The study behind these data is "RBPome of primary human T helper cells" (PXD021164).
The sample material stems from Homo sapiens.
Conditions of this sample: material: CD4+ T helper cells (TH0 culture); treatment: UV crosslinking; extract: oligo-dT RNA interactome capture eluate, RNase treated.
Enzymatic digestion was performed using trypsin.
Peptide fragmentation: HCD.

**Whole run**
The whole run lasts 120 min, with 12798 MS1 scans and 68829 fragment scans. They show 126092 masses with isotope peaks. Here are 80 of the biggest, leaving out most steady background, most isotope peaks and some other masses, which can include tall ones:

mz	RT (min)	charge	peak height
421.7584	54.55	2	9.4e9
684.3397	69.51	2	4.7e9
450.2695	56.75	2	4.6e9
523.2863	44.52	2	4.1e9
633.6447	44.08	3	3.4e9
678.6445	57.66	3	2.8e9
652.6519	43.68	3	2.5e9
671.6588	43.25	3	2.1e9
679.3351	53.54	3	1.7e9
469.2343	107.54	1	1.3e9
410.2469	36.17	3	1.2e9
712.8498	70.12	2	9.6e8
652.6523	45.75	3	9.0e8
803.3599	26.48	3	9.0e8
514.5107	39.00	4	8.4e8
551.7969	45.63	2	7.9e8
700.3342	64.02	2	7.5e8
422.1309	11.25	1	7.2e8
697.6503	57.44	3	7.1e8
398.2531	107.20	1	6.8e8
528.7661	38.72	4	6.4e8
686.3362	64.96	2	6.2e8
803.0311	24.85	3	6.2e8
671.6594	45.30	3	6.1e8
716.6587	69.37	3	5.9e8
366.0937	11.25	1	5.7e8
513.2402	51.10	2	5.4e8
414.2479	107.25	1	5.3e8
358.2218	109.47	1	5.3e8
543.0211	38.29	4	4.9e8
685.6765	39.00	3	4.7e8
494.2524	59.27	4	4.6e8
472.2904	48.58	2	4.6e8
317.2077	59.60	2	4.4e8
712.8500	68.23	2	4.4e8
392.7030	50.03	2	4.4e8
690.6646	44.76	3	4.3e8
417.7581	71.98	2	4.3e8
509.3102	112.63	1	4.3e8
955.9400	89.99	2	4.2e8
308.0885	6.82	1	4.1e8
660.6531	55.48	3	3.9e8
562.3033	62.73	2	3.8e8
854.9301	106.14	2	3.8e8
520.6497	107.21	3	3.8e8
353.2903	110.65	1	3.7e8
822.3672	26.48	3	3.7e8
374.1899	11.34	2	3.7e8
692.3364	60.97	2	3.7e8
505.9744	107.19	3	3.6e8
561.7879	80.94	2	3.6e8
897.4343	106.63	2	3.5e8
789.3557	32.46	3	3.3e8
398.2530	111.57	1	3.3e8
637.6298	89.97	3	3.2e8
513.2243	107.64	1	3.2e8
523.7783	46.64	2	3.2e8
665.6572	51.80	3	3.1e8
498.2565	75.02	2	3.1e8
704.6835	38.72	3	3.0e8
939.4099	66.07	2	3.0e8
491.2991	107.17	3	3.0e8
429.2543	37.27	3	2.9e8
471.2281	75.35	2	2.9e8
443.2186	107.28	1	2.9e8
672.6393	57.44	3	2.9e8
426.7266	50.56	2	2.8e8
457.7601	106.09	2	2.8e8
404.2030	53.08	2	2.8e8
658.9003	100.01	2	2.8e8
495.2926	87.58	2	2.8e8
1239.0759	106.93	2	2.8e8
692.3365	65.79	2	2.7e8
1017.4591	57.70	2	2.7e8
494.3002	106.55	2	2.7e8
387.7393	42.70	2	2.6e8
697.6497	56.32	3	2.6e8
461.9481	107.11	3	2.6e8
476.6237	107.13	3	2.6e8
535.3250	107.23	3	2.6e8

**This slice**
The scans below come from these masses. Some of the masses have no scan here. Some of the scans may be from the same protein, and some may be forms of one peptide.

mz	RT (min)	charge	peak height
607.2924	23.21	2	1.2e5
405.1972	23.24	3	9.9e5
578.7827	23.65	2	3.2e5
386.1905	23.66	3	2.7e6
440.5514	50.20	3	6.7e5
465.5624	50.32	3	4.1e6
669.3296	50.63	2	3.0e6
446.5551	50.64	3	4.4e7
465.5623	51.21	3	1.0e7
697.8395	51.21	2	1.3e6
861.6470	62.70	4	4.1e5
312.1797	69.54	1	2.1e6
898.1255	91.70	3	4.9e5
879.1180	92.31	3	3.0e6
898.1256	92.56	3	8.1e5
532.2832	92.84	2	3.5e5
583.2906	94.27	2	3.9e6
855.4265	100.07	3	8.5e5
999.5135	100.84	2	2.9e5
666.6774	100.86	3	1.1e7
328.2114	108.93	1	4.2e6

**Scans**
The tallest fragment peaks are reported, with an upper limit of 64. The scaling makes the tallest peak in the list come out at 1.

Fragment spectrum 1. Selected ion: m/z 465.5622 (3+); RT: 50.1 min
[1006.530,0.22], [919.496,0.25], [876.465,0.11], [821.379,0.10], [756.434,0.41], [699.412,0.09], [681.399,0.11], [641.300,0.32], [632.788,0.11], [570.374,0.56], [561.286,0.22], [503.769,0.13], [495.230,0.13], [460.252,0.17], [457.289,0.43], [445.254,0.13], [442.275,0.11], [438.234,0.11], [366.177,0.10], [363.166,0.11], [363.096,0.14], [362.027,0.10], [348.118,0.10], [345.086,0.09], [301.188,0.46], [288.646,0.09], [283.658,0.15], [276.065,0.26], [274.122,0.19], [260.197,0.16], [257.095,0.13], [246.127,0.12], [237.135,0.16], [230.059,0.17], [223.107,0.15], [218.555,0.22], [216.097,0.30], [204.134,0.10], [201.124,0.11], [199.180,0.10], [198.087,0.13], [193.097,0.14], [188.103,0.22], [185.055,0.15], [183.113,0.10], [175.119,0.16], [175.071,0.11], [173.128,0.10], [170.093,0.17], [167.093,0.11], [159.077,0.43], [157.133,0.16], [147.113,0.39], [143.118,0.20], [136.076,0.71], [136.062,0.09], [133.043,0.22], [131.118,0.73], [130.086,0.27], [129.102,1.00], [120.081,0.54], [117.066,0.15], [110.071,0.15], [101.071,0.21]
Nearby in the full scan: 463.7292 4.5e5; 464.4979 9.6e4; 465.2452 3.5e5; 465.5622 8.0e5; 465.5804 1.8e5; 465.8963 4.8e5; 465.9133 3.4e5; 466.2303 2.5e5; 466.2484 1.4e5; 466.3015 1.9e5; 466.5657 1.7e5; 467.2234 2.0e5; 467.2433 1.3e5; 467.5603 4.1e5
Rank 1: LC[+57.0215]DSYE[+57.0215]IRPGK, 70%
Source protein: Heterogeneous nuclear ribonucleoprotein R (HNRNPR, O43390), if the peptide is right
Labelled peaks: y1-H2O+ = 129.10 | y1-NH3+ = 130.09 | imm. C(cam) = 133.04 | imm. Y = 136.08 | y1+ = 147.11 | y2+ = 204.13 | a2+ = 246.13 | b2+ = 274.12 | y3+ = 301.19 | internal C[+57.0215]DS-H2O = 345.09 | internal C[+57.0215]DS = 363.10 | y4+ = 457.29 | y7++ = 460.25 | y8++ = 503.77 | y9++ = 561.29 | y5+ = 570.37 | y10-NH3++ = 632.79 | y10++ = 641.30 | y6+ = 756.43 | y7+ = 919.50 | y8+ = 1006.53

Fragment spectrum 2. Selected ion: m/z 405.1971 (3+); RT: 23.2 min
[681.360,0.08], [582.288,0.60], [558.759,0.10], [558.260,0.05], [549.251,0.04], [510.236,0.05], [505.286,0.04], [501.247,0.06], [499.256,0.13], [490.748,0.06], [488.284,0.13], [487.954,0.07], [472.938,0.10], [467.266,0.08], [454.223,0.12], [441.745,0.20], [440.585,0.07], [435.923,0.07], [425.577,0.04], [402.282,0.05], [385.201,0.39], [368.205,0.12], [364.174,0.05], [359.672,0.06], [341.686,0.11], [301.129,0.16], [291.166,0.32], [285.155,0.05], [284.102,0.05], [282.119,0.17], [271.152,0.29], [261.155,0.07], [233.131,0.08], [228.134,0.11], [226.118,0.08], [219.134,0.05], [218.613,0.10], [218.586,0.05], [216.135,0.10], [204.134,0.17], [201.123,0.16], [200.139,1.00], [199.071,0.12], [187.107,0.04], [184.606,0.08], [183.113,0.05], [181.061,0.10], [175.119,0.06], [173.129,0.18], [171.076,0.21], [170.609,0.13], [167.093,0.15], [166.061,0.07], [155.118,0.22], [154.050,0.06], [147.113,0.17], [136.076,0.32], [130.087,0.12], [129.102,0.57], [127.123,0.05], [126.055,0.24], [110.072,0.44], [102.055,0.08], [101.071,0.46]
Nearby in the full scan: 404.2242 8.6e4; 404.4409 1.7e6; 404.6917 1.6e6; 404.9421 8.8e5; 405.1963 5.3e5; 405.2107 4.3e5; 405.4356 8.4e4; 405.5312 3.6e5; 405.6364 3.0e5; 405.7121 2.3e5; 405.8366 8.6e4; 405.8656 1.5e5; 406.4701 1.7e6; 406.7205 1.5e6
Rank 1: ESDLSH[+57.0215]VQNK, 90%
Source protein: Heterogeneous nuclear ribonucleoprotein R (HNRNPR, O43390)
Labelled peaks: imm. Q = 101.07 | a1+ = 102.06 | imm. H = 110.07 | y1-H2O+ = 129.10 | y1-NH3+ = 130.09 | y1+ = 147.11 | b2-H2O+ = 199.07 | y2+ = 261.16 | y5++ = 341.69 | y6++ = 385.20 | y7++ = 441.75 | y4+ = 488.28 | y8-NH3++ = 490.75 | y8++ = 499.26

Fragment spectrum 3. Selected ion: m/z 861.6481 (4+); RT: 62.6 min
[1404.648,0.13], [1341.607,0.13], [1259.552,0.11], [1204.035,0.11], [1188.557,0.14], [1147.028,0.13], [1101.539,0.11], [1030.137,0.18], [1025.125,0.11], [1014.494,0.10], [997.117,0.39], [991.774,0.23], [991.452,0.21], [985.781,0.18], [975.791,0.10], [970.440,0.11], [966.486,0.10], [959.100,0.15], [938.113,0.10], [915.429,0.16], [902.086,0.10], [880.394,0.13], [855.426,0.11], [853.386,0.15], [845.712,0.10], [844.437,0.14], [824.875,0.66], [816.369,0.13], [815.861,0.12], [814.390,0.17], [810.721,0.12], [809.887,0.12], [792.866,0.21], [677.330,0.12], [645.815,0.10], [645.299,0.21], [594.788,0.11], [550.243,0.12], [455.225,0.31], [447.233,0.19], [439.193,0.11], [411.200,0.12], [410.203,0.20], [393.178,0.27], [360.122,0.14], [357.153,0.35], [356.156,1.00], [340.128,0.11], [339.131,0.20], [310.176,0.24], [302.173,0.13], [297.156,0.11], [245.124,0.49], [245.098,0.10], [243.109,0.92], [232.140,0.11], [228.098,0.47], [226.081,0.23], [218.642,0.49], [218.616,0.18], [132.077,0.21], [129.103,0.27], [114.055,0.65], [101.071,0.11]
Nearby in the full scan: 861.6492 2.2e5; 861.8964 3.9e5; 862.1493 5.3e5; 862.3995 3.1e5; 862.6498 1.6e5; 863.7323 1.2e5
Rank 1: [+42.0106]-ANQVNGNAVQLKEEEEPM[+15.9949]DTSSVTHTEHYK, 99%
Source protein: Heterogeneous nuclear ribonucleoprotein R (HNRNPR, O43390)
Labelled peaks: imm. Q = 101.07 | b1+ = 114.06 | y1-H2O+ = 129.10 | b2+ = 228.10 | internal NQ = 243.11 | internal PM[+15.9949] = 245.10 | y2+ = 310.18 | b3-NH3+ = 339.13 | b3+ = 356.16 | internal NGNA = 357.15 | internal PM[+15.9949]D = 360.12 | y3+ = 447.23 | b4+ = 455.23 | y14+++ = 550.24 | y10++ = 594.79 | y11++ = 645.30 | y5+ = 677.33 | y14-CH4SO++ = 792.87 | y6+ = 814.39 | y14-H2O++ = 815.86 | y14-NH3++ = 816.37 | y14++ = 824.88 | y15-H2O++ = 880.39 | y23+++ = 902.09 | y7+ = 915.43 | y25+++ = 959.10 | y26+++ = 997.12 | y8+ = 1014.49 | y27+++ = 1030.14 | y9+ = 1101.54 | y10+ = 1188.56 | y12+ = 1404.65

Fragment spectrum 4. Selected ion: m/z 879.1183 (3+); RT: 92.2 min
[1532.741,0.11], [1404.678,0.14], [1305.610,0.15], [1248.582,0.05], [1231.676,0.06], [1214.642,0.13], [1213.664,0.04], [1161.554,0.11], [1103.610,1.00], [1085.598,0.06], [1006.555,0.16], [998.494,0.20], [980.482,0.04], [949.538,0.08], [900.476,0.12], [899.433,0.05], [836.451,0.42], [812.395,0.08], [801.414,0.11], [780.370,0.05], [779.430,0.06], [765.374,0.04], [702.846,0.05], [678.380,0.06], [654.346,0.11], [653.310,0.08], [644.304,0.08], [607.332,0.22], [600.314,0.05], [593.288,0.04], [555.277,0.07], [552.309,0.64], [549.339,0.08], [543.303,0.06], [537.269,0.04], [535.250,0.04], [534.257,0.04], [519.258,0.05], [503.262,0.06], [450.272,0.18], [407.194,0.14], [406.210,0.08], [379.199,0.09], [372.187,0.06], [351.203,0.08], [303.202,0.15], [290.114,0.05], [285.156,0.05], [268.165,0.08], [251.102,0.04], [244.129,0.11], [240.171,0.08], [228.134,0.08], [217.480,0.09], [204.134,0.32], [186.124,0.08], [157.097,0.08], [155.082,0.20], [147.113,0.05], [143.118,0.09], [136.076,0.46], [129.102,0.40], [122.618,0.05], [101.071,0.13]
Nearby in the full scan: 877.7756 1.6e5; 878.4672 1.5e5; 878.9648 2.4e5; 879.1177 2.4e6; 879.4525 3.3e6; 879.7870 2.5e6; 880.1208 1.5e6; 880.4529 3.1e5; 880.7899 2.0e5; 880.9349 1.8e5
Rank 1: KYGGPPPDSVYSGVQPGIGTEVFVGK, 99%
Source protein: Heterogeneous nuclear ribonucleoprotein R (HNRNPR, O43390)
Labelled peaks: imm. Q = 101.07 | y1-H2O+ = 129.10 | imm. Y = 136.08 | y1+ = 147.11 | internal GP = 155.08 | internal GV = 157.10 | y2-H2O+ = 186.12 | y2+ = 204.13 | internal VQ = 228.13 | internal SGV = 244.13 | internal YS = 251.10 | internal PGI = 268.17 | internal GVQ = 285.16 | y3+ = 303.20 | internal SGVQ = 372.19 | b4+ = 406.21 | internal PPPD = 407.19 | y4+ = 450.27 | b5+ = 503.26 | y11-H2O++ = 543.30 | y5+ = 549.34 | y11++ = 552.31 | internal PGIGTE = 555.28 | b6+ = 600.31 | y12-H2O++ = 607.33 | b13-H2O++ = 644.30 | b13++ = 653.31 | y6+ = 678.38 | b14++ = 702.85 | y7+ = 779.43 | b8+ = 812.40 | y8+ = 836.45 | b9+ = 899.43 | y9+ = 949.54 | b10-H2O+ = 980.48 | b10+ = 998.49 | y10+ = 1006.56 | y11-H2O+ = 1085.60 | y11+ = 1103.61 | b11+ = 1161.55 | y12-H2O+ = 1213.66 | y12-NH3+ = 1214.64 | y12+ = 1231.68 | b12+ = 1248.58 | b13+ = 1305.61 | b14+ = 1404.68 | b15+ = 1532.74

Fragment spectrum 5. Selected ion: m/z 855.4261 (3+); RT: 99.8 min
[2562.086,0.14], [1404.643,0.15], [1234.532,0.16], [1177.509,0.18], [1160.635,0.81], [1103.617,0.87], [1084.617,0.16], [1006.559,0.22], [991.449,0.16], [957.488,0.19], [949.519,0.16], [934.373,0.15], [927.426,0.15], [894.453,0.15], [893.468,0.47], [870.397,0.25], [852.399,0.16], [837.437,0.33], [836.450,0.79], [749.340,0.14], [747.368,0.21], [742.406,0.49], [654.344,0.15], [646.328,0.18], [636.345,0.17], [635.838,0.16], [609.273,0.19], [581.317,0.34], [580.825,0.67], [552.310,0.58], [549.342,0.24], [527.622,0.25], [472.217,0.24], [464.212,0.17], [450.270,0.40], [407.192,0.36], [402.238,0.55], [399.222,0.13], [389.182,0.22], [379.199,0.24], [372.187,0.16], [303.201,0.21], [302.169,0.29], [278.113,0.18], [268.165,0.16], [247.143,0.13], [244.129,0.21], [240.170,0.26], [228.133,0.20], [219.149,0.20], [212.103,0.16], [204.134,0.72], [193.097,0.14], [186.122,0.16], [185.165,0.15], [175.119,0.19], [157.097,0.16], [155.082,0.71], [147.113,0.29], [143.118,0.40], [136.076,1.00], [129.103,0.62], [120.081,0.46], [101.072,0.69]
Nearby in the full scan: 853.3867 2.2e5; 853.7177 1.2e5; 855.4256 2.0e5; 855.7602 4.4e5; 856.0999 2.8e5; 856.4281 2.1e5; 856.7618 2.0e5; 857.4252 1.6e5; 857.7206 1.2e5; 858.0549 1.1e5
Compared with scan 4, this peptide measures about 71.08 Da lighter. Recurring here: scan 4's y1+, y2+, y3+, y4+ and y5+. Moved by the same mass: scan 4's b12+ to 1177.51.
Rank 1: YGGPPPDSVYSGVQPGIGTE[+57.0215]VFVGK, 65%
Source protein: Heterogeneous nuclear ribonucleoprotein R (HNRNPR, O43390), if the peptide is right
Labelled peaks: imm. Q = 101.07 | imm. F = 120.08 | y1-H2O+ = 129.10 | imm. Y = 136.08 | y1+ = 147.11 | internal GP = 155.08 | internal GV = 157.10 | y2-H2O+ = 186.12 | a2+ = 193.10 | y2+ = 204.13 | internal GGP = 212.10 | internal VF-CO = 219.15 | internal VQ = 228.13 | internal SGV = 244.13 | internal VF = 247.14 | internal PGI = 268.17 | b3+ = 278.11 | y3+ = 303.20 | internal SGVQ = 372.19 | internal PPPD = 407.19 | y4+ = 450.27 | b5+ = 472.22 | y5+ = 549.34 | y11++ = 580.83 | y12-H2O++ = 635.84 | y12-NH3++ = 636.35 | y7+ = 836.45 | b9-H2O+ = 852.40 | b9+ = 870.40 | y8+ = 893.47 | y9+ = 1006.56 | y11+ = 1160.64 | b12+ = 1177.51 | b14+ = 1404.64

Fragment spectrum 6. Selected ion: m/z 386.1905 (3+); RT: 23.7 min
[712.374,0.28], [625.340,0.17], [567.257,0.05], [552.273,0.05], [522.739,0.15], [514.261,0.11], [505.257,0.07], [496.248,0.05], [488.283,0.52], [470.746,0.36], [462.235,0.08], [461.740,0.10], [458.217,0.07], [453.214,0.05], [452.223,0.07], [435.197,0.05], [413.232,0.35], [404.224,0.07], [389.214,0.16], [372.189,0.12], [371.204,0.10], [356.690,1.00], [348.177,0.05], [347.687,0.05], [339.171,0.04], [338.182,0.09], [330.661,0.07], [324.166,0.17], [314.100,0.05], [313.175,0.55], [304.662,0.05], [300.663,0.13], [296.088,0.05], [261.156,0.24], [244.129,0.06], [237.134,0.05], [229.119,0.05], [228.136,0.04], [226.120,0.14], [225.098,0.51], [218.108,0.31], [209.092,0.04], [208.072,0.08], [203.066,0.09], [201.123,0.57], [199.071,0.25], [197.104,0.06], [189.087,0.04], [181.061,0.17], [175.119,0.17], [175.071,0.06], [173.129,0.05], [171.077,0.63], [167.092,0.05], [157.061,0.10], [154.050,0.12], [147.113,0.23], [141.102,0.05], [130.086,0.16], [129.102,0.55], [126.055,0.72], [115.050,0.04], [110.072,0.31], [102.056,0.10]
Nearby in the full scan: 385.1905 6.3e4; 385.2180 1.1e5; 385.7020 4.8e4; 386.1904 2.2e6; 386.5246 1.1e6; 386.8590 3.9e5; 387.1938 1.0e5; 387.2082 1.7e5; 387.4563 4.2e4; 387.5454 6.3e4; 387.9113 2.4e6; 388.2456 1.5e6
Against scan 2, the neutral mass is about 57.02 Da lighter. Recurring here: scan 2's y1+, y2+ and y4+. Moved by the same mass, divided by the ion's charge: scan 2's y5++ to 313.18, y6++ to 356.69, y7++ to 413.23, y8++ to 470.75.
Rank 1: ESDLSHVQNK, 99%
Source protein: Heterogeneous nuclear ribonucleoprotein R (HNRNPR, O43390)
Labelled peaks: a1+ = 102.06 | imm. H = 110.07 | y1-H2O+ = 129.10 | y1-NH3+ = 130.09 | y1+ = 147.11 | internal LS-CO = 173.13 | internal SD-CO = 175.07 | a2+ = 189.09 | internal SH-CO = 197.10 | b2-H2O+ = 199.07 | internal LS = 201.12 | internal SD = 203.07 | internal SH = 225.10 | internal VQ = 228.14 | internal DL = 229.12 | internal HV = 237.13 | y2-NH3+ = 244.13 | y2+ = 261.16 | y5-NH3++ = 304.66 | y5++ = 313.18 | b3-H2O+ = 314.10 | internal SHV = 324.17 | internal LSH = 338.18 | y6-H2O++ = 347.69 | y6-NH3++ = 348.18 | y6++ = 356.69 | y3-H2O+ = 371.20 | y3-NH3+ = 372.19 | y3+ = 389.21 | y7-H2O++ = 404.22 | y7++ = 413.23 | internal SHVQ = 452.22 | y8-H2O++ = 461.74 | y8-NH3++ = 462.24 | y8++ = 470.75 | y4+ = 488.28 | y9-H2O++ = 505.26 | y9++ = 514.26 | y5+ = 625.34 | y6+ = 712.37

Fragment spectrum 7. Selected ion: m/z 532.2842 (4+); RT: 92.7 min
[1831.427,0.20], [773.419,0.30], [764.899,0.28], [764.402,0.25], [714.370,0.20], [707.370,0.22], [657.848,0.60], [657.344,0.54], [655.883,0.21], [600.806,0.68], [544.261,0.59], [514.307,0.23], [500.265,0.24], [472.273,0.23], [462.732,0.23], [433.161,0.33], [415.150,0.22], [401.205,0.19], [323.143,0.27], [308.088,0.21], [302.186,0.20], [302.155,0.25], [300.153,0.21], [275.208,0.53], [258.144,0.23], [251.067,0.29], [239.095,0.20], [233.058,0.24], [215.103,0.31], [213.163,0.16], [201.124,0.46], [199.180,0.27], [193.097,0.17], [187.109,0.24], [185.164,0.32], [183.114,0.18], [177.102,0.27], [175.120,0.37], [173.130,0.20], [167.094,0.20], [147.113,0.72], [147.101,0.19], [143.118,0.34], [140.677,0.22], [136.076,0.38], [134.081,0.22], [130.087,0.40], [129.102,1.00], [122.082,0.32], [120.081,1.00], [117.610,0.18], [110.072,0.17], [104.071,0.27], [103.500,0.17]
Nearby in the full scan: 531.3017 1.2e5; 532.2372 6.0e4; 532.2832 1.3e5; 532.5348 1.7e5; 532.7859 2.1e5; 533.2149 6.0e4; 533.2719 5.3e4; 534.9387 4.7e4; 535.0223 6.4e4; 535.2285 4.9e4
Rank 1: VTEGLVDVILYH[+57.0215]QPDDKK, 45% or VTEGLVDVILYHQPD[+57.0215]DKK, 15% or VTEGLVDVILYHQPDD[+57.0215]KK, 15%
Source protein: Heterogeneous nuclear ribonucleoprotein R (HNRNPR, O43390), if the peptide is right
Labelled peaks, assuming the first: imm. H = 110.07 | y1-H2O+ = 129.10 | y1-NH3+ = 130.09 | imm. Y = 136.08 | y1+ = 147.11 | a2+ = 173.13 | b2-H2O+ = 183.11 | y3-NH3++ = 187.11 | b2+ = 201.12 | y2+ = 275.21 | internal TEGL = 401.21 | y7++ = 462.73 | b5+ = 500.27 | y8++ = 544.26 | y9++ = 600.81 | y10++ = 657.34 | y10++ 13C = 657.85 | b7+ = 714.37 | y12++ = 764.40 | y12++ 13C = 764.90

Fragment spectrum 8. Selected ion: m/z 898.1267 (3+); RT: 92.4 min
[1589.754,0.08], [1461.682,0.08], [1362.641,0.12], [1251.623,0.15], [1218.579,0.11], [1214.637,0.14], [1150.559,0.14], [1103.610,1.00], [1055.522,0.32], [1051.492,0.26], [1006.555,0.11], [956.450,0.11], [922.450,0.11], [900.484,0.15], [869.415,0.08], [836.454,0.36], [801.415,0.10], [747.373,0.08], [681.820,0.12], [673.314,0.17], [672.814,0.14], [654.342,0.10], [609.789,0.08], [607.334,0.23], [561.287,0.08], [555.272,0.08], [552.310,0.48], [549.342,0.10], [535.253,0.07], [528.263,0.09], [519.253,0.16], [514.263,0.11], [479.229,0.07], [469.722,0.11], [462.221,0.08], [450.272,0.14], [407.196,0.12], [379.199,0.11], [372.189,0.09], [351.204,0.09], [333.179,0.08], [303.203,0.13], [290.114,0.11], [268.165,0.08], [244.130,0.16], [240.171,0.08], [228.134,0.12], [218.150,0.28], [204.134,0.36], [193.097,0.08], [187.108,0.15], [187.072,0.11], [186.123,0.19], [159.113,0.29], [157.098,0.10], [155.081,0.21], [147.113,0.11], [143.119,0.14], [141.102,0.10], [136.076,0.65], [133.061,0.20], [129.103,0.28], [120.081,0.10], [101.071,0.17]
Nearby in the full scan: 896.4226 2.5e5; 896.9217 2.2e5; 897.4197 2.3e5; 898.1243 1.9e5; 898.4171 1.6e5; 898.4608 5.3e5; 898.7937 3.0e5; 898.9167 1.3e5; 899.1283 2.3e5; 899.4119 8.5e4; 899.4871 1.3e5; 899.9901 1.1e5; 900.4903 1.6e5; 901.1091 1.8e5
Against scan 4, the neutral mass is about 57.03 Da heavier. Shared peaks include scan 4's y2+, y3+, y4+, y5+, y8+, y10+, y11+ and y11++. Moved by the same mass: scan 4's b8+ to 869.42, b9+ to 956.45, b10+ to 1055.52, b11+ to 1218.58, b13+ to 1362.64.
Rank 1: KYGGPPPD[+57.0215]SVYSGVQPGIGTEVFVGK, 60%
Source protein: Heterogeneous nuclear ribonucleoprotein R (HNRNPR, O43390), if the peptide is right
Labelled peaks: imm. Q = 101.07 | imm. F = 120.08 | y1-H2O+ = 129.10 | imm. Y = 136.08 | y1+ = 147.11 | internal GP = 155.08 | internal GV = 157.10 | y2-H2O+ = 186.12 | y2-NH3+ = 187.11 | y2+ = 204.13 | internal VQ = 228.13 | internal SGV = 244.13 | internal PGI = 268.17 | y3+ = 303.20 | internal SGVQ = 372.19 | y4+ = 450.27 | b9-H2O++ = 469.72 | b10-H2O++ = 519.25 | b10++ = 528.26 | y5+ = 549.34 | y11++ = 552.31 | y12-H2O++ = 607.33 | b11++ = 609.79 | b13-H2O++ = 672.81 | b13-NH3++ = 673.31 | b13++ = 681.82 | y8+ = 836.45 | b8+ = 869.42 | b9+ = 956.45 | y10+ = 1006.56 | b10+ = 1055.52 | y11+ = 1103.61 | y12-NH3+ = 1214.64 | b11+ = 1218.58 | b13+ = 1362.64 | b15+ = 1589.75

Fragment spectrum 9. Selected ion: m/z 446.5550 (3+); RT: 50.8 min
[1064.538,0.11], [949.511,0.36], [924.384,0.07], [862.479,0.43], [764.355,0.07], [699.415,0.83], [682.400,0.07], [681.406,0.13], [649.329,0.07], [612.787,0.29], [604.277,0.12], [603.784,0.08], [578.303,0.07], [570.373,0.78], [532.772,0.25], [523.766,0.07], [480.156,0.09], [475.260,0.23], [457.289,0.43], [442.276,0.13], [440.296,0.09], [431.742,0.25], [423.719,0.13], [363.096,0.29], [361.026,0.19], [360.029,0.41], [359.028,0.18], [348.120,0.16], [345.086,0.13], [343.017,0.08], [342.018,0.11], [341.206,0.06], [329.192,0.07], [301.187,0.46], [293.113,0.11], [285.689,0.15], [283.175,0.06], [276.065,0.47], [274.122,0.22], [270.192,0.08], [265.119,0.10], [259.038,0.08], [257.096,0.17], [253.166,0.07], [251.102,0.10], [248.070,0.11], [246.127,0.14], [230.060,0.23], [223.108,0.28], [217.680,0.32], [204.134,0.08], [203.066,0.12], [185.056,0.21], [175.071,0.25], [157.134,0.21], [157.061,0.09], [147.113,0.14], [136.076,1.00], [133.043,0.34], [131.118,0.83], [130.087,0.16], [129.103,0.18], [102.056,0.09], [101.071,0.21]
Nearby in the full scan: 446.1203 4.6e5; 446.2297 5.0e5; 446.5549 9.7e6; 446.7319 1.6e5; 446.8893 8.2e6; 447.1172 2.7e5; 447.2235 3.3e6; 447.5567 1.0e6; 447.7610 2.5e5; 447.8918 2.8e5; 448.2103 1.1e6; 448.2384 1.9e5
Rank 1: LC[+57.0215]DSYEIRPGK, 99%
Source protein: Heterogeneous nuclear ribonucleoprotein R (HNRNPR, O43390)
Labelled peaks: imm. E = 102.06 | y1-H2O+ = 129.10 | y1-NH3+ = 130.09 | imm. C(cam) = 133.04 | imm. Y = 136.08 | y1+ = 147.11 | internal DS-CO = 175.07 | internal DS-H2O = 185.06 | internal DS = 203.07 | y2+ = 204.13 | internal SY-CO = 223.11 | a2+ = 246.13 | internal C[+57.0215]D-CO = 248.07 | internal SY = 251.10 | internal YE-CO = 265.12 | internal IR = 270.19 | b2+ = 274.12 | internal C[+57.0215]D = 276.07 | y3-H2O+ = 283.18 | y5++ = 285.69 | internal YE = 293.11 | y3+ = 301.19 | y6-H2O++ = 341.21 | internal C[+57.0215]DS-H2O = 345.09 | internal C[+57.0215]DS = 363.10 | y7++ = 431.74 | y4+ = 457.29 | y8++ = 475.26 | y9-H2O++ = 523.77 | y9++ = 532.77 | y5+ = 570.37 | y10-H2O++ = 603.78 | y10-NH3++ = 604.28 | y10++ = 612.79 | y6-H2O+ = 681.41 | y6+ = 699.42 | y7+ = 862.48 | y8+ = 949.51 | y9+ = 1064.54

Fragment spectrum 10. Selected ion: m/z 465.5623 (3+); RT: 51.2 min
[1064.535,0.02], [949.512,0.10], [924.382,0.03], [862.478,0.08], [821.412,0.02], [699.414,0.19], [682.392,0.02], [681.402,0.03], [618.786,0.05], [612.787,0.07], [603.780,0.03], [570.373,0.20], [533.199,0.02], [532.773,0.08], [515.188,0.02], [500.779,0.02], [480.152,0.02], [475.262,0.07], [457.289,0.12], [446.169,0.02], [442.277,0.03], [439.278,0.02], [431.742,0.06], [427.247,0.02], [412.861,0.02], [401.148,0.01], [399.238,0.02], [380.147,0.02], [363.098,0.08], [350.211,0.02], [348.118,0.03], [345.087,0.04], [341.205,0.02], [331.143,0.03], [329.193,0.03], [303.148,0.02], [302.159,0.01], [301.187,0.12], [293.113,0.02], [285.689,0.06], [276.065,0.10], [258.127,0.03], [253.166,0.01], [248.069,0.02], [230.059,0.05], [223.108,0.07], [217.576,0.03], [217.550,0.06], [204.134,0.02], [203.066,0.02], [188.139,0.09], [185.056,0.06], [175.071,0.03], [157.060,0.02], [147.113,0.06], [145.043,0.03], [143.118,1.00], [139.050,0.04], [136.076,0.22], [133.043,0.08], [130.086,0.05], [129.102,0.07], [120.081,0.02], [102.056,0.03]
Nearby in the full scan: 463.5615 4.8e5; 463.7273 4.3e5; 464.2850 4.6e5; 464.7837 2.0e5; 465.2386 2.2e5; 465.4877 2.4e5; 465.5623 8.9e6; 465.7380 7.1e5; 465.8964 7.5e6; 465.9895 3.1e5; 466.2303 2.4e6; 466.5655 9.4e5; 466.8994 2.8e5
Against scan 9, this peptide measures about 57.02 Da heavier. Recurring here: scan 9's y6+, y7+, y7++, y8+, y8++, y9+, y9++ and y10++. Shifted by that mass: that scan's b2+ to 331.14.
Rank 1: [+57.0215]-LC[+57.0215]DSYEIRPGK, 90%
Source protein: Heterogeneous nuclear ribonucleoprotein R (HNRNPR, O43390)
Labelled peaks: imm. E = 102.06 | y1-H2O+ = 129.10 | y1-NH3+ = 130.09 | imm. C(cam) = 133.04 | imm. Y = 136.08 | a1+ = 143.12 | y1+ = 147.11 | internal DS-CO = 175.07 | internal DS-H2O = 185.06 | internal DS = 203.07 | y2+ = 204.13 | internal C[+57.0215]D-CO = 248.07 | internal C[+57.0215]D = 276.07 | y5++ = 285.69 | internal YE = 293.11 | y3+ = 301.19 | a2+ = 303.15 | b2+ = 331.14 | y6-H2O++ = 341.21 | internal C[+57.0215]DS-H2O = 345.09 | y6++ = 350.21 | internal C[+57.0215]DS = 363.10 | internal SYE = 380.15 | y7++ = 431.74 | y4-H2O+ = 439.28 | b3+ = 446.17 | y4+ = 457.29 | y8++ = 475.26 | b4-H2O+ = 515.19 | y9++ = 532.77 | b4+ = 533.20 | y5+ = 570.37 | y10-H2O++ = 603.78 | y10++ = 612.79 | y6-H2O+ = 681.40 | y6-NH3+ = 682.39 | y6+ = 699.41 | y7+ = 862.48 | y8+ = 949.51 | y9+ = 1064.54

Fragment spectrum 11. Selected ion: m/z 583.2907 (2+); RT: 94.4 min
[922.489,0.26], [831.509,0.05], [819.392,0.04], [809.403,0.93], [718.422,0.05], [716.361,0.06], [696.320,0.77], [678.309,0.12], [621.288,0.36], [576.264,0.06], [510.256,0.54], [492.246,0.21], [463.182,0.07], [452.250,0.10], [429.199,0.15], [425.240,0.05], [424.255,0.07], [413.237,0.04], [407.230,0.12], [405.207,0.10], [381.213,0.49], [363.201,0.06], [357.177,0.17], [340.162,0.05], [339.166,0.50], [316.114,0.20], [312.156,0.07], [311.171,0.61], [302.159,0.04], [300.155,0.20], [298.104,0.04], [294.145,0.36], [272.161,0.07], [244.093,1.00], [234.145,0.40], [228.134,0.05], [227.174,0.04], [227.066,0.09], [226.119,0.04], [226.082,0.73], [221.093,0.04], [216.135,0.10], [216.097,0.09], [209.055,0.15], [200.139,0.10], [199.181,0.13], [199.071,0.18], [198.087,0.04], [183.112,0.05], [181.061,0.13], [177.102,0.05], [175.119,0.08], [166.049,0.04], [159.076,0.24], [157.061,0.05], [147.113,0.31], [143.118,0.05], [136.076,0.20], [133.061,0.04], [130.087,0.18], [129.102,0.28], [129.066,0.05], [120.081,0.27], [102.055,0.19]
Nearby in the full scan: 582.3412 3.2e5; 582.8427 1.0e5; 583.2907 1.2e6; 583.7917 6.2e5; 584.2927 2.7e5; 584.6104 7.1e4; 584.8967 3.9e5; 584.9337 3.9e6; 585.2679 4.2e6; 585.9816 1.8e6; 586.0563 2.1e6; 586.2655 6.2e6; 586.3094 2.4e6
Rank 1: ENILE[+57.0215]EFSK, 75%
Source protein: Heterogeneous nuclear ribonucleoprotein R (HNRNPR, O43390), if the peptide is right
Labelled peaks: a1+ = 102.06 | imm. F = 120.08 | y1-H2O+ = 129.10 | y1-NH3+ = 130.09 | y1+ = 147.11 | internal IL-CO = 199.18 | internal NI-CO = 200.14 | a2+ = 216.10 | y2-H2O+ = 216.14 | b2-H2O+ = 226.08 | b2-NH3+ = 227.07 | internal IL = 227.17 | internal NI = 228.13 | y2+ = 234.15 | b2+ = 244.09 | internal LE[+57.0215]-CO = 272.16 | internal E[+57.0215]E-H2O = 298.10 | internal LE[+57.0215] = 300.16 | internal E[+57.0215]E = 316.11 | b3-H2O+ = 339.17 | b3+ = 357.18 | y3-H2O+ = 363.20 | y3+ = 381.21 | y6++ = 405.21 | internal ILE[+57.0215] = 413.24 | internal LE[+57.0215]E = 429.20 | b4-H2O+ = 452.25 | internal E[+57.0215]EF = 463.18 | y4-H2O+ = 492.25 | y4+ = 510.26 | internal LE[+57.0215]EF = 576.26 | y5-H2O+ = 678.31 | y5+ = 696.32 | y6+ = 809.40 | y7+ = 922.49

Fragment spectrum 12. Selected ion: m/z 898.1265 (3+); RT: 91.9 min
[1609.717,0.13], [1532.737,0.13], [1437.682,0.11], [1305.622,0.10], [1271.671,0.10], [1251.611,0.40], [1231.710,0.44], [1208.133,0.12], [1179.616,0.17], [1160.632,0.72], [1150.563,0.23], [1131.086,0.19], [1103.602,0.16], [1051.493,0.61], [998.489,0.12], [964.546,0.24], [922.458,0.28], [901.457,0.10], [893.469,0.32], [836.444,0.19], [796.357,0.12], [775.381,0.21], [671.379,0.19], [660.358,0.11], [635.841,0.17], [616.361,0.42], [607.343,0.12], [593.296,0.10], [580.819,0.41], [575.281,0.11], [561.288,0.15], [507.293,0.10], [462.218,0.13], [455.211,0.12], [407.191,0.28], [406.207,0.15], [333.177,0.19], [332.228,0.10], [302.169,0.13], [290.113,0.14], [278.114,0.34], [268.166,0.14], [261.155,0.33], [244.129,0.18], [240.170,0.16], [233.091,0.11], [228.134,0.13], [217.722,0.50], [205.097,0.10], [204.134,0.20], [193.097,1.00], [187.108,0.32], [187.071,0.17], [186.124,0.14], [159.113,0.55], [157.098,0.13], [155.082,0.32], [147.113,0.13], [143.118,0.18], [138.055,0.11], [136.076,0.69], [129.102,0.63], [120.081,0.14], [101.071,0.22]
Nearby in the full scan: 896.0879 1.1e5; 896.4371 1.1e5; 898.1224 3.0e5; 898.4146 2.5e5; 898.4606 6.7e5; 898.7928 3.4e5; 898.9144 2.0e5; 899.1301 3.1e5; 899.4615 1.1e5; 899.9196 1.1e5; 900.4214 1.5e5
Rank 1: KYGGPPPDSVYSGVQPGIGTEVFVGK[+57.0215], 15% or KYGGPPPDSVYSGVQPGIGTE[+57.0215]VFVGK, 10%
Source protein: Heterogeneous nuclear ribonucleoprotein R (HNRNPR, O43390), if the peptide is right
Labelled peaks, assuming the first: imm. Q = 101.07 | imm. F = 120.08 | imm. Y = 136.08 | y1-H2O+ = 186.12 | y1-NH3+ = 187.11 | y1+ = 204.13 | internal GIG = 228.13 | y2-NH3+ = 244.13 | y2+ = 261.16 | internal PGI = 268.17 | internal YGG = 278.11 | b4+ = 406.21 | internal PPPD = 407.19 | y4+ = 507.29 | y11++ = 580.82 | internal PPPDSV = 593.30 | y12-H2O++ = 635.84 | y7+ = 836.44 | y8+ = 893.47 | b10+ = 998.49 | y11+ = 1160.63 | y12-NH3+ = 1271.67 | b13+ = 1305.62 | b15+ = 1532.74

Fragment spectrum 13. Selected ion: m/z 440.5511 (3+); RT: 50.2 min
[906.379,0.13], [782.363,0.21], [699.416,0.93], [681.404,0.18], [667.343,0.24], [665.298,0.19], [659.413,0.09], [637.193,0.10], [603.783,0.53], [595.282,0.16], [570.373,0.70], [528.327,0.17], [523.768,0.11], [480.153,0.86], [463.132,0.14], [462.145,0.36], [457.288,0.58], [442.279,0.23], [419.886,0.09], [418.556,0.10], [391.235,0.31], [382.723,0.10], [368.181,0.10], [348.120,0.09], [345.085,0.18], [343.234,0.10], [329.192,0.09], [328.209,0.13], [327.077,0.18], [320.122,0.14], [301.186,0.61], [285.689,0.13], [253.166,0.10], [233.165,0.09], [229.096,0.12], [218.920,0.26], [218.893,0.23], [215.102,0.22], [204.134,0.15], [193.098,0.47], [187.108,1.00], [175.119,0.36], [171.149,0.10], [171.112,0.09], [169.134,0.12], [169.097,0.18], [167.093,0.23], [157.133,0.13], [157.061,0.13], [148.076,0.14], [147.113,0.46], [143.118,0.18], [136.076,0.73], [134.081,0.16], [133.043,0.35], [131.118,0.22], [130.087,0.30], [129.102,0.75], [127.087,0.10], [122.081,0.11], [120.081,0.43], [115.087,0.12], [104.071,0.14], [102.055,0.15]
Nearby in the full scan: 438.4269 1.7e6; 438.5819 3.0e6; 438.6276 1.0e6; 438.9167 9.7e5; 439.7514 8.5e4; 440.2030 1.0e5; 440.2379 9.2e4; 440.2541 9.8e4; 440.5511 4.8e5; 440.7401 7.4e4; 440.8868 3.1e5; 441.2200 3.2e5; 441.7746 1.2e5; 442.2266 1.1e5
Compared with scan 9, this peptide measures about 18.01 Da lighter. Recurring here: that scan's y1+, y2+, y3+, y4+, y5+, y5++ and y6+. Moved by the same mass, divided by the ion's charge: scan 9's y9++ to 523.77, y10++ to 603.78.
Rank 1: LC[+57.0215]D[-18.0106]SYEIRPGK, 65% or LC[+57.0215]DS[-18.0106]YEIRPGK, 20%
Source protein: Heterogeneous nuclear ribonucleoprotein R (HNRNPR, O43390)
Labelled peaks, assuming the first: imm. E = 102.06 | y1-H2O+ = 129.10 | y1-NH3+ = 130.09 | imm. C(cam) = 133.04 | imm. Y = 136.08 | y1+ = 147.11 | y2-NH3+ = 187.11 | y2+ = 204.13 | y5++ = 285.69 | y3+ = 301.19 | internal C[+57.0215]D[-18.0106]S-H2O = 327.08 | internal C[+57.0215]D[-18.0106]S = 345.09 | internal D[-18.0106]SY = 348.12 | y4+ = 457.29 | y9++ = 523.77 | y5+ = 570.37 | y10++ = 603.78 | y6-H2O+ = 681.40 | y6+ = 699.42

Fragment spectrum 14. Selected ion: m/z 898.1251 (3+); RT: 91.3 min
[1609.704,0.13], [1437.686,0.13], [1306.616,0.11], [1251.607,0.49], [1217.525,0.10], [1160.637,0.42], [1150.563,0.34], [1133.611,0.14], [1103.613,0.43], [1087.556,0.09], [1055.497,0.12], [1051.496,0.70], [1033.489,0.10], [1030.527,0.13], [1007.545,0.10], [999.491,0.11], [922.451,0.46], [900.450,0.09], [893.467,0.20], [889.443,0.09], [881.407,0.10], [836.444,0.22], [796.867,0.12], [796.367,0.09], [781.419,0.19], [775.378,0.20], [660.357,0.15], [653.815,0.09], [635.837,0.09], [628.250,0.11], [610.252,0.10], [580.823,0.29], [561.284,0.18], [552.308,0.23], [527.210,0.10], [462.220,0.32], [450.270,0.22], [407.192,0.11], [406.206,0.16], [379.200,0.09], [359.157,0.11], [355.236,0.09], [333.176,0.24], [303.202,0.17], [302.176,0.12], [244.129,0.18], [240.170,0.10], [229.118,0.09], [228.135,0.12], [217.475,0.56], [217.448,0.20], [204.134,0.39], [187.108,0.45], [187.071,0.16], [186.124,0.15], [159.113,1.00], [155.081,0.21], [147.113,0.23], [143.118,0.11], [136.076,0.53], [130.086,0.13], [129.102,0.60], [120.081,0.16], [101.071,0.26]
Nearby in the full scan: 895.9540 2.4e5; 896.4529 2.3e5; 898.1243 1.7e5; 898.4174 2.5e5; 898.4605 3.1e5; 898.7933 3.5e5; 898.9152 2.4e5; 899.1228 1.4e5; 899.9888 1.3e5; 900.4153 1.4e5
Rank 1: KYGGPPPDSVYSGVQPGIGTE[+57.0215]VFVGK, 35%
Source protein: Heterogeneous nuclear ribonucleoprotein R (HNRNPR, O43390), if the peptide is right
Labelled peaks: imm. Q = 101.07 | imm. F = 120.08 | y1-H2O+ = 129.10 | y1-NH3+ = 130.09 | imm. Y = 136.08 | y1+ = 147.11 | y2-H2O+ = 186.12 | y2-NH3+ = 187.11 | y2+ = 204.13 | internal GIG = 228.14 | internal SGV = 244.13 | y3+ = 303.20 | b4+ = 406.21 | internal PPPD = 407.19 | y4+ = 450.27 | y11++ = 580.82 | y12-H2O++ = 635.84 | y7+ = 836.44 | b9-H2O+ = 881.41 | y8+ = 893.47 | b18++ = 900.45 | y11+ = 1160.64

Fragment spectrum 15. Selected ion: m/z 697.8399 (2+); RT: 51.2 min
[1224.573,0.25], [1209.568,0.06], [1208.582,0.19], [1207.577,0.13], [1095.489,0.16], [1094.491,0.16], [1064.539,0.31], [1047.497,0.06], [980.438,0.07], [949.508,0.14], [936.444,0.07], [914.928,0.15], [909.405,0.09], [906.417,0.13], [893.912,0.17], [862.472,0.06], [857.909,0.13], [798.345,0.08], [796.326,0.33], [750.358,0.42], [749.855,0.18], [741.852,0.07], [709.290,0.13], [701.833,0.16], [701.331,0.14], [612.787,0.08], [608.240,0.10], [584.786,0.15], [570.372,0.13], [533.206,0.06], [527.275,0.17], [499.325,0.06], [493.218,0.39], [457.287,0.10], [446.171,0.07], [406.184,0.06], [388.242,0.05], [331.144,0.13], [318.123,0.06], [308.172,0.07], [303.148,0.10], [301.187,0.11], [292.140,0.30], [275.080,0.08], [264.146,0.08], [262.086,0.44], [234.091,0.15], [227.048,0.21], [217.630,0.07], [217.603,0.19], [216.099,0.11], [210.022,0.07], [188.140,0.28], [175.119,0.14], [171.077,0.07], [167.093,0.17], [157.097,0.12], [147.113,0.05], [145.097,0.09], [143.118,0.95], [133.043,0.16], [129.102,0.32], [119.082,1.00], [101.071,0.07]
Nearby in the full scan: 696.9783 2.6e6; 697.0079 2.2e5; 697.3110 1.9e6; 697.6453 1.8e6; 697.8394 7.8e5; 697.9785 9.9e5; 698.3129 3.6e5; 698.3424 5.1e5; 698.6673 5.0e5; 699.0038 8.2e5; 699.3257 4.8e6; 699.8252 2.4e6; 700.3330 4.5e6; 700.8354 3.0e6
The same neutral mass as scan 10, in a different charge state and at about the same time. The peaks in common include that scan's y1+, y3+, y4+, y5+, y7+, y8+, y9+ and y10++.
Rank 1: [+57.0215]-LC[+57.0215]DSYEIRPGK, 70%
Source protein: Heterogeneous nuclear ribonucleoprotein R (HNRNPR, O43390), if the peptide is right
Labelled peaks: y1-H2O+ = 129.10 | imm. C(cam) = 133.04 | a1+ = 143.12 | y1+ = 147.11 | y3+ = 301.19 | a2+ = 303.15 | b2+ = 331.14 | b3+ = 446.17 | y4+ = 457.29 | b4+ = 533.21 | y5+ = 570.37 | y10++ = 612.79 | y7+ = 862.47 | y8+ = 949.51 | y9-NH3+ = 1047.50 | y9+ = 1064.54 | b8+ = 1094.49 | b8+ 13C = 1095.49 | y10+ = 1224.57

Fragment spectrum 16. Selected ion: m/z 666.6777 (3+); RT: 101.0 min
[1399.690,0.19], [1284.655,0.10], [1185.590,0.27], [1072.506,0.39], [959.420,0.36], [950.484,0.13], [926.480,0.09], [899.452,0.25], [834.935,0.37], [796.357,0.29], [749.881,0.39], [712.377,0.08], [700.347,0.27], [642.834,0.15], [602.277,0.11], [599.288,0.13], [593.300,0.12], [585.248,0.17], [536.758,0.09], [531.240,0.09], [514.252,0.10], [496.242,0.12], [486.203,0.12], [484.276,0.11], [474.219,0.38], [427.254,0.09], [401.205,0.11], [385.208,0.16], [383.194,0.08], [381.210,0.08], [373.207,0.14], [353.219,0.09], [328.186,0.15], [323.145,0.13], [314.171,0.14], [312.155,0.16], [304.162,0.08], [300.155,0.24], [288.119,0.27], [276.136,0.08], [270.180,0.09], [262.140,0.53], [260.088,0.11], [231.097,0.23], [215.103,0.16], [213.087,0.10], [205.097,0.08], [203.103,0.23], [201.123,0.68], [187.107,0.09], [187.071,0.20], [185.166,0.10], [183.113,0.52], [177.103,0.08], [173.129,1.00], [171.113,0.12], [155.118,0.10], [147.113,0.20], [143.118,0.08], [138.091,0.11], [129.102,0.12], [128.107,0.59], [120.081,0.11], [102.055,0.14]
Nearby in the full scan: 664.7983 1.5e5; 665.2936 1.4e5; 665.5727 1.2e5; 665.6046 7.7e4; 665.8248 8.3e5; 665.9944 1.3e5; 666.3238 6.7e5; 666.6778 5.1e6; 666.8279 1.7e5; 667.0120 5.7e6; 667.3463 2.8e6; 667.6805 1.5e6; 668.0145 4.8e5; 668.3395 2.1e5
Rank 1: VTEGLVDVILYH[+57.0215]QPDDK, 90%
Source protein: Heterogeneous nuclear ribonucleoprotein R (HNRNPR, O43390)
Labelled peaks: imm. E = 102.06 | y1-H2O+ = 129.10 | internal GL-CO = 143.12 | y1+ = 147.11 | internal GL = 171.11 | a2+ = 173.13 | b2-H2O+ = 183.11 | internal EG = 187.07 | internal VD-CO = 187.11 | b2+ = 201.12 | internal TE-CO = 203.10 | internal PD = 213.09 | internal VD = 215.10 | internal TE = 231.10 | y2+ = 262.14 | internal GLV = 270.18 | internal TEG = 288.12 | internal EGL = 300.16 | b3-H2O+ = 312.16 | internal VDV = 314.17 | internal H[+57.0215]Q = 323.15 | internal LVD = 328.19 | internal GLVD = 385.21 | internal TEGL = 401.21 | internal LVDV = 427.25 | y4+ = 474.22 | y8++ = 536.76 | y5-NH3+ = 585.25 | y9++ = 593.30 | y5+ = 602.28 | y10++ = 642.83 | y11++ = 700.35 | y12++ = 749.88 | y6+ = 796.36 | y14++ = 834.94 | y15++ = 899.45 | y7+ = 959.42 | y8+ = 1072.51 | y9+ = 1185.59 | y10+ = 1284.66 | y11+ = 1399.69

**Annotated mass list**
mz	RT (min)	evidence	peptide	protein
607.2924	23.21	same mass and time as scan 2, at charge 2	ESDLSH[+57.0215]VQNK	HNRNPR
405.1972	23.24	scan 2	ESDLSH[+57.0215]VQNK	HNRNPR
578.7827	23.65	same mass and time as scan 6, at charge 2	ESDLSHVQNK	HNRNPR
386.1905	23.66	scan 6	ESDLSHVQNK	HNRNPR
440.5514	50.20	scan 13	LC[+57.0215]D[-18.0106]SYEIRPGK (site uncertain)	HNRNPR
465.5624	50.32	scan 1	LC[+57.0215]DSYE[+57.0215]IRPGK (uncertain)	HNRNPR, if the peptide is right
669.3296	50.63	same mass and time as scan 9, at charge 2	LC[+57.0215]DSYEIRPGK	HNRNPR
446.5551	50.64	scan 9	LC[+57.0215]DSYEIRPGK	HNRNPR
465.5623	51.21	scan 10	[+57.0215]-LC[+57.0215]DSYEIRPGK	HNRNPR
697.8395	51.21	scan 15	[+57.0215]-LC[+57.0215]DSYEIRPGK (uncertain)	HNRNPR, if the peptide is right
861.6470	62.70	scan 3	[+42.0106]-ANQVNGNAVQLKEEEEPM[+15.9949]DTSSVTHTEHYK	HNRNPR
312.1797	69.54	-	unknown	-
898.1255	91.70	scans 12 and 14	KYGGPPPDSVYSGVQPGIGTE[+57.0215]VFVGK (only a guess)	HNRNPR, if the peptide is right
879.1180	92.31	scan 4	KYGGPPPDSVYSGVQPGIGTEVFVGK	HNRNPR
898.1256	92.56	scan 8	KYGGPPPD[+57.0215]SVYSGVQPGIGTEVFVGK (uncertain)	HNRNPR, if the peptide is right
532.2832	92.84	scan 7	VTEGLVDVILYH[+57.0215]QPDDKK (only a guess)	HNRNPR, if the peptide is right
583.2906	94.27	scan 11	ENILE[+57.0215]EFSK (uncertain)	HNRNPR, if the peptide is right
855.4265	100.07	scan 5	YGGPPPDSVYSGVQPGIGTE[+57.0215]VFVGK (uncertain)	HNRNPR, if the peptide is right
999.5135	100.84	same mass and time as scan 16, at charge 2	VTEGLVDVILYH[+57.0215]QPDDK	HNRNPR
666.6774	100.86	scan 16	VTEGLVDVILYH[+57.0215]QPDDK	HNRNPR
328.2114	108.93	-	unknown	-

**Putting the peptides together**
- Scans 2, 3, 4, 6, 9, 10, 13 and 16: 5 peptides of Heterogeneous nuclear ribonucleoprotein R (HNRNPR, O43390). These scans cover residues 2-31, 85-94, 146-171, 225-235 and 269-285 of its 633 residues. Scans 1, 5, 7, 8, 11, 12, 14 and 15 may belong here too.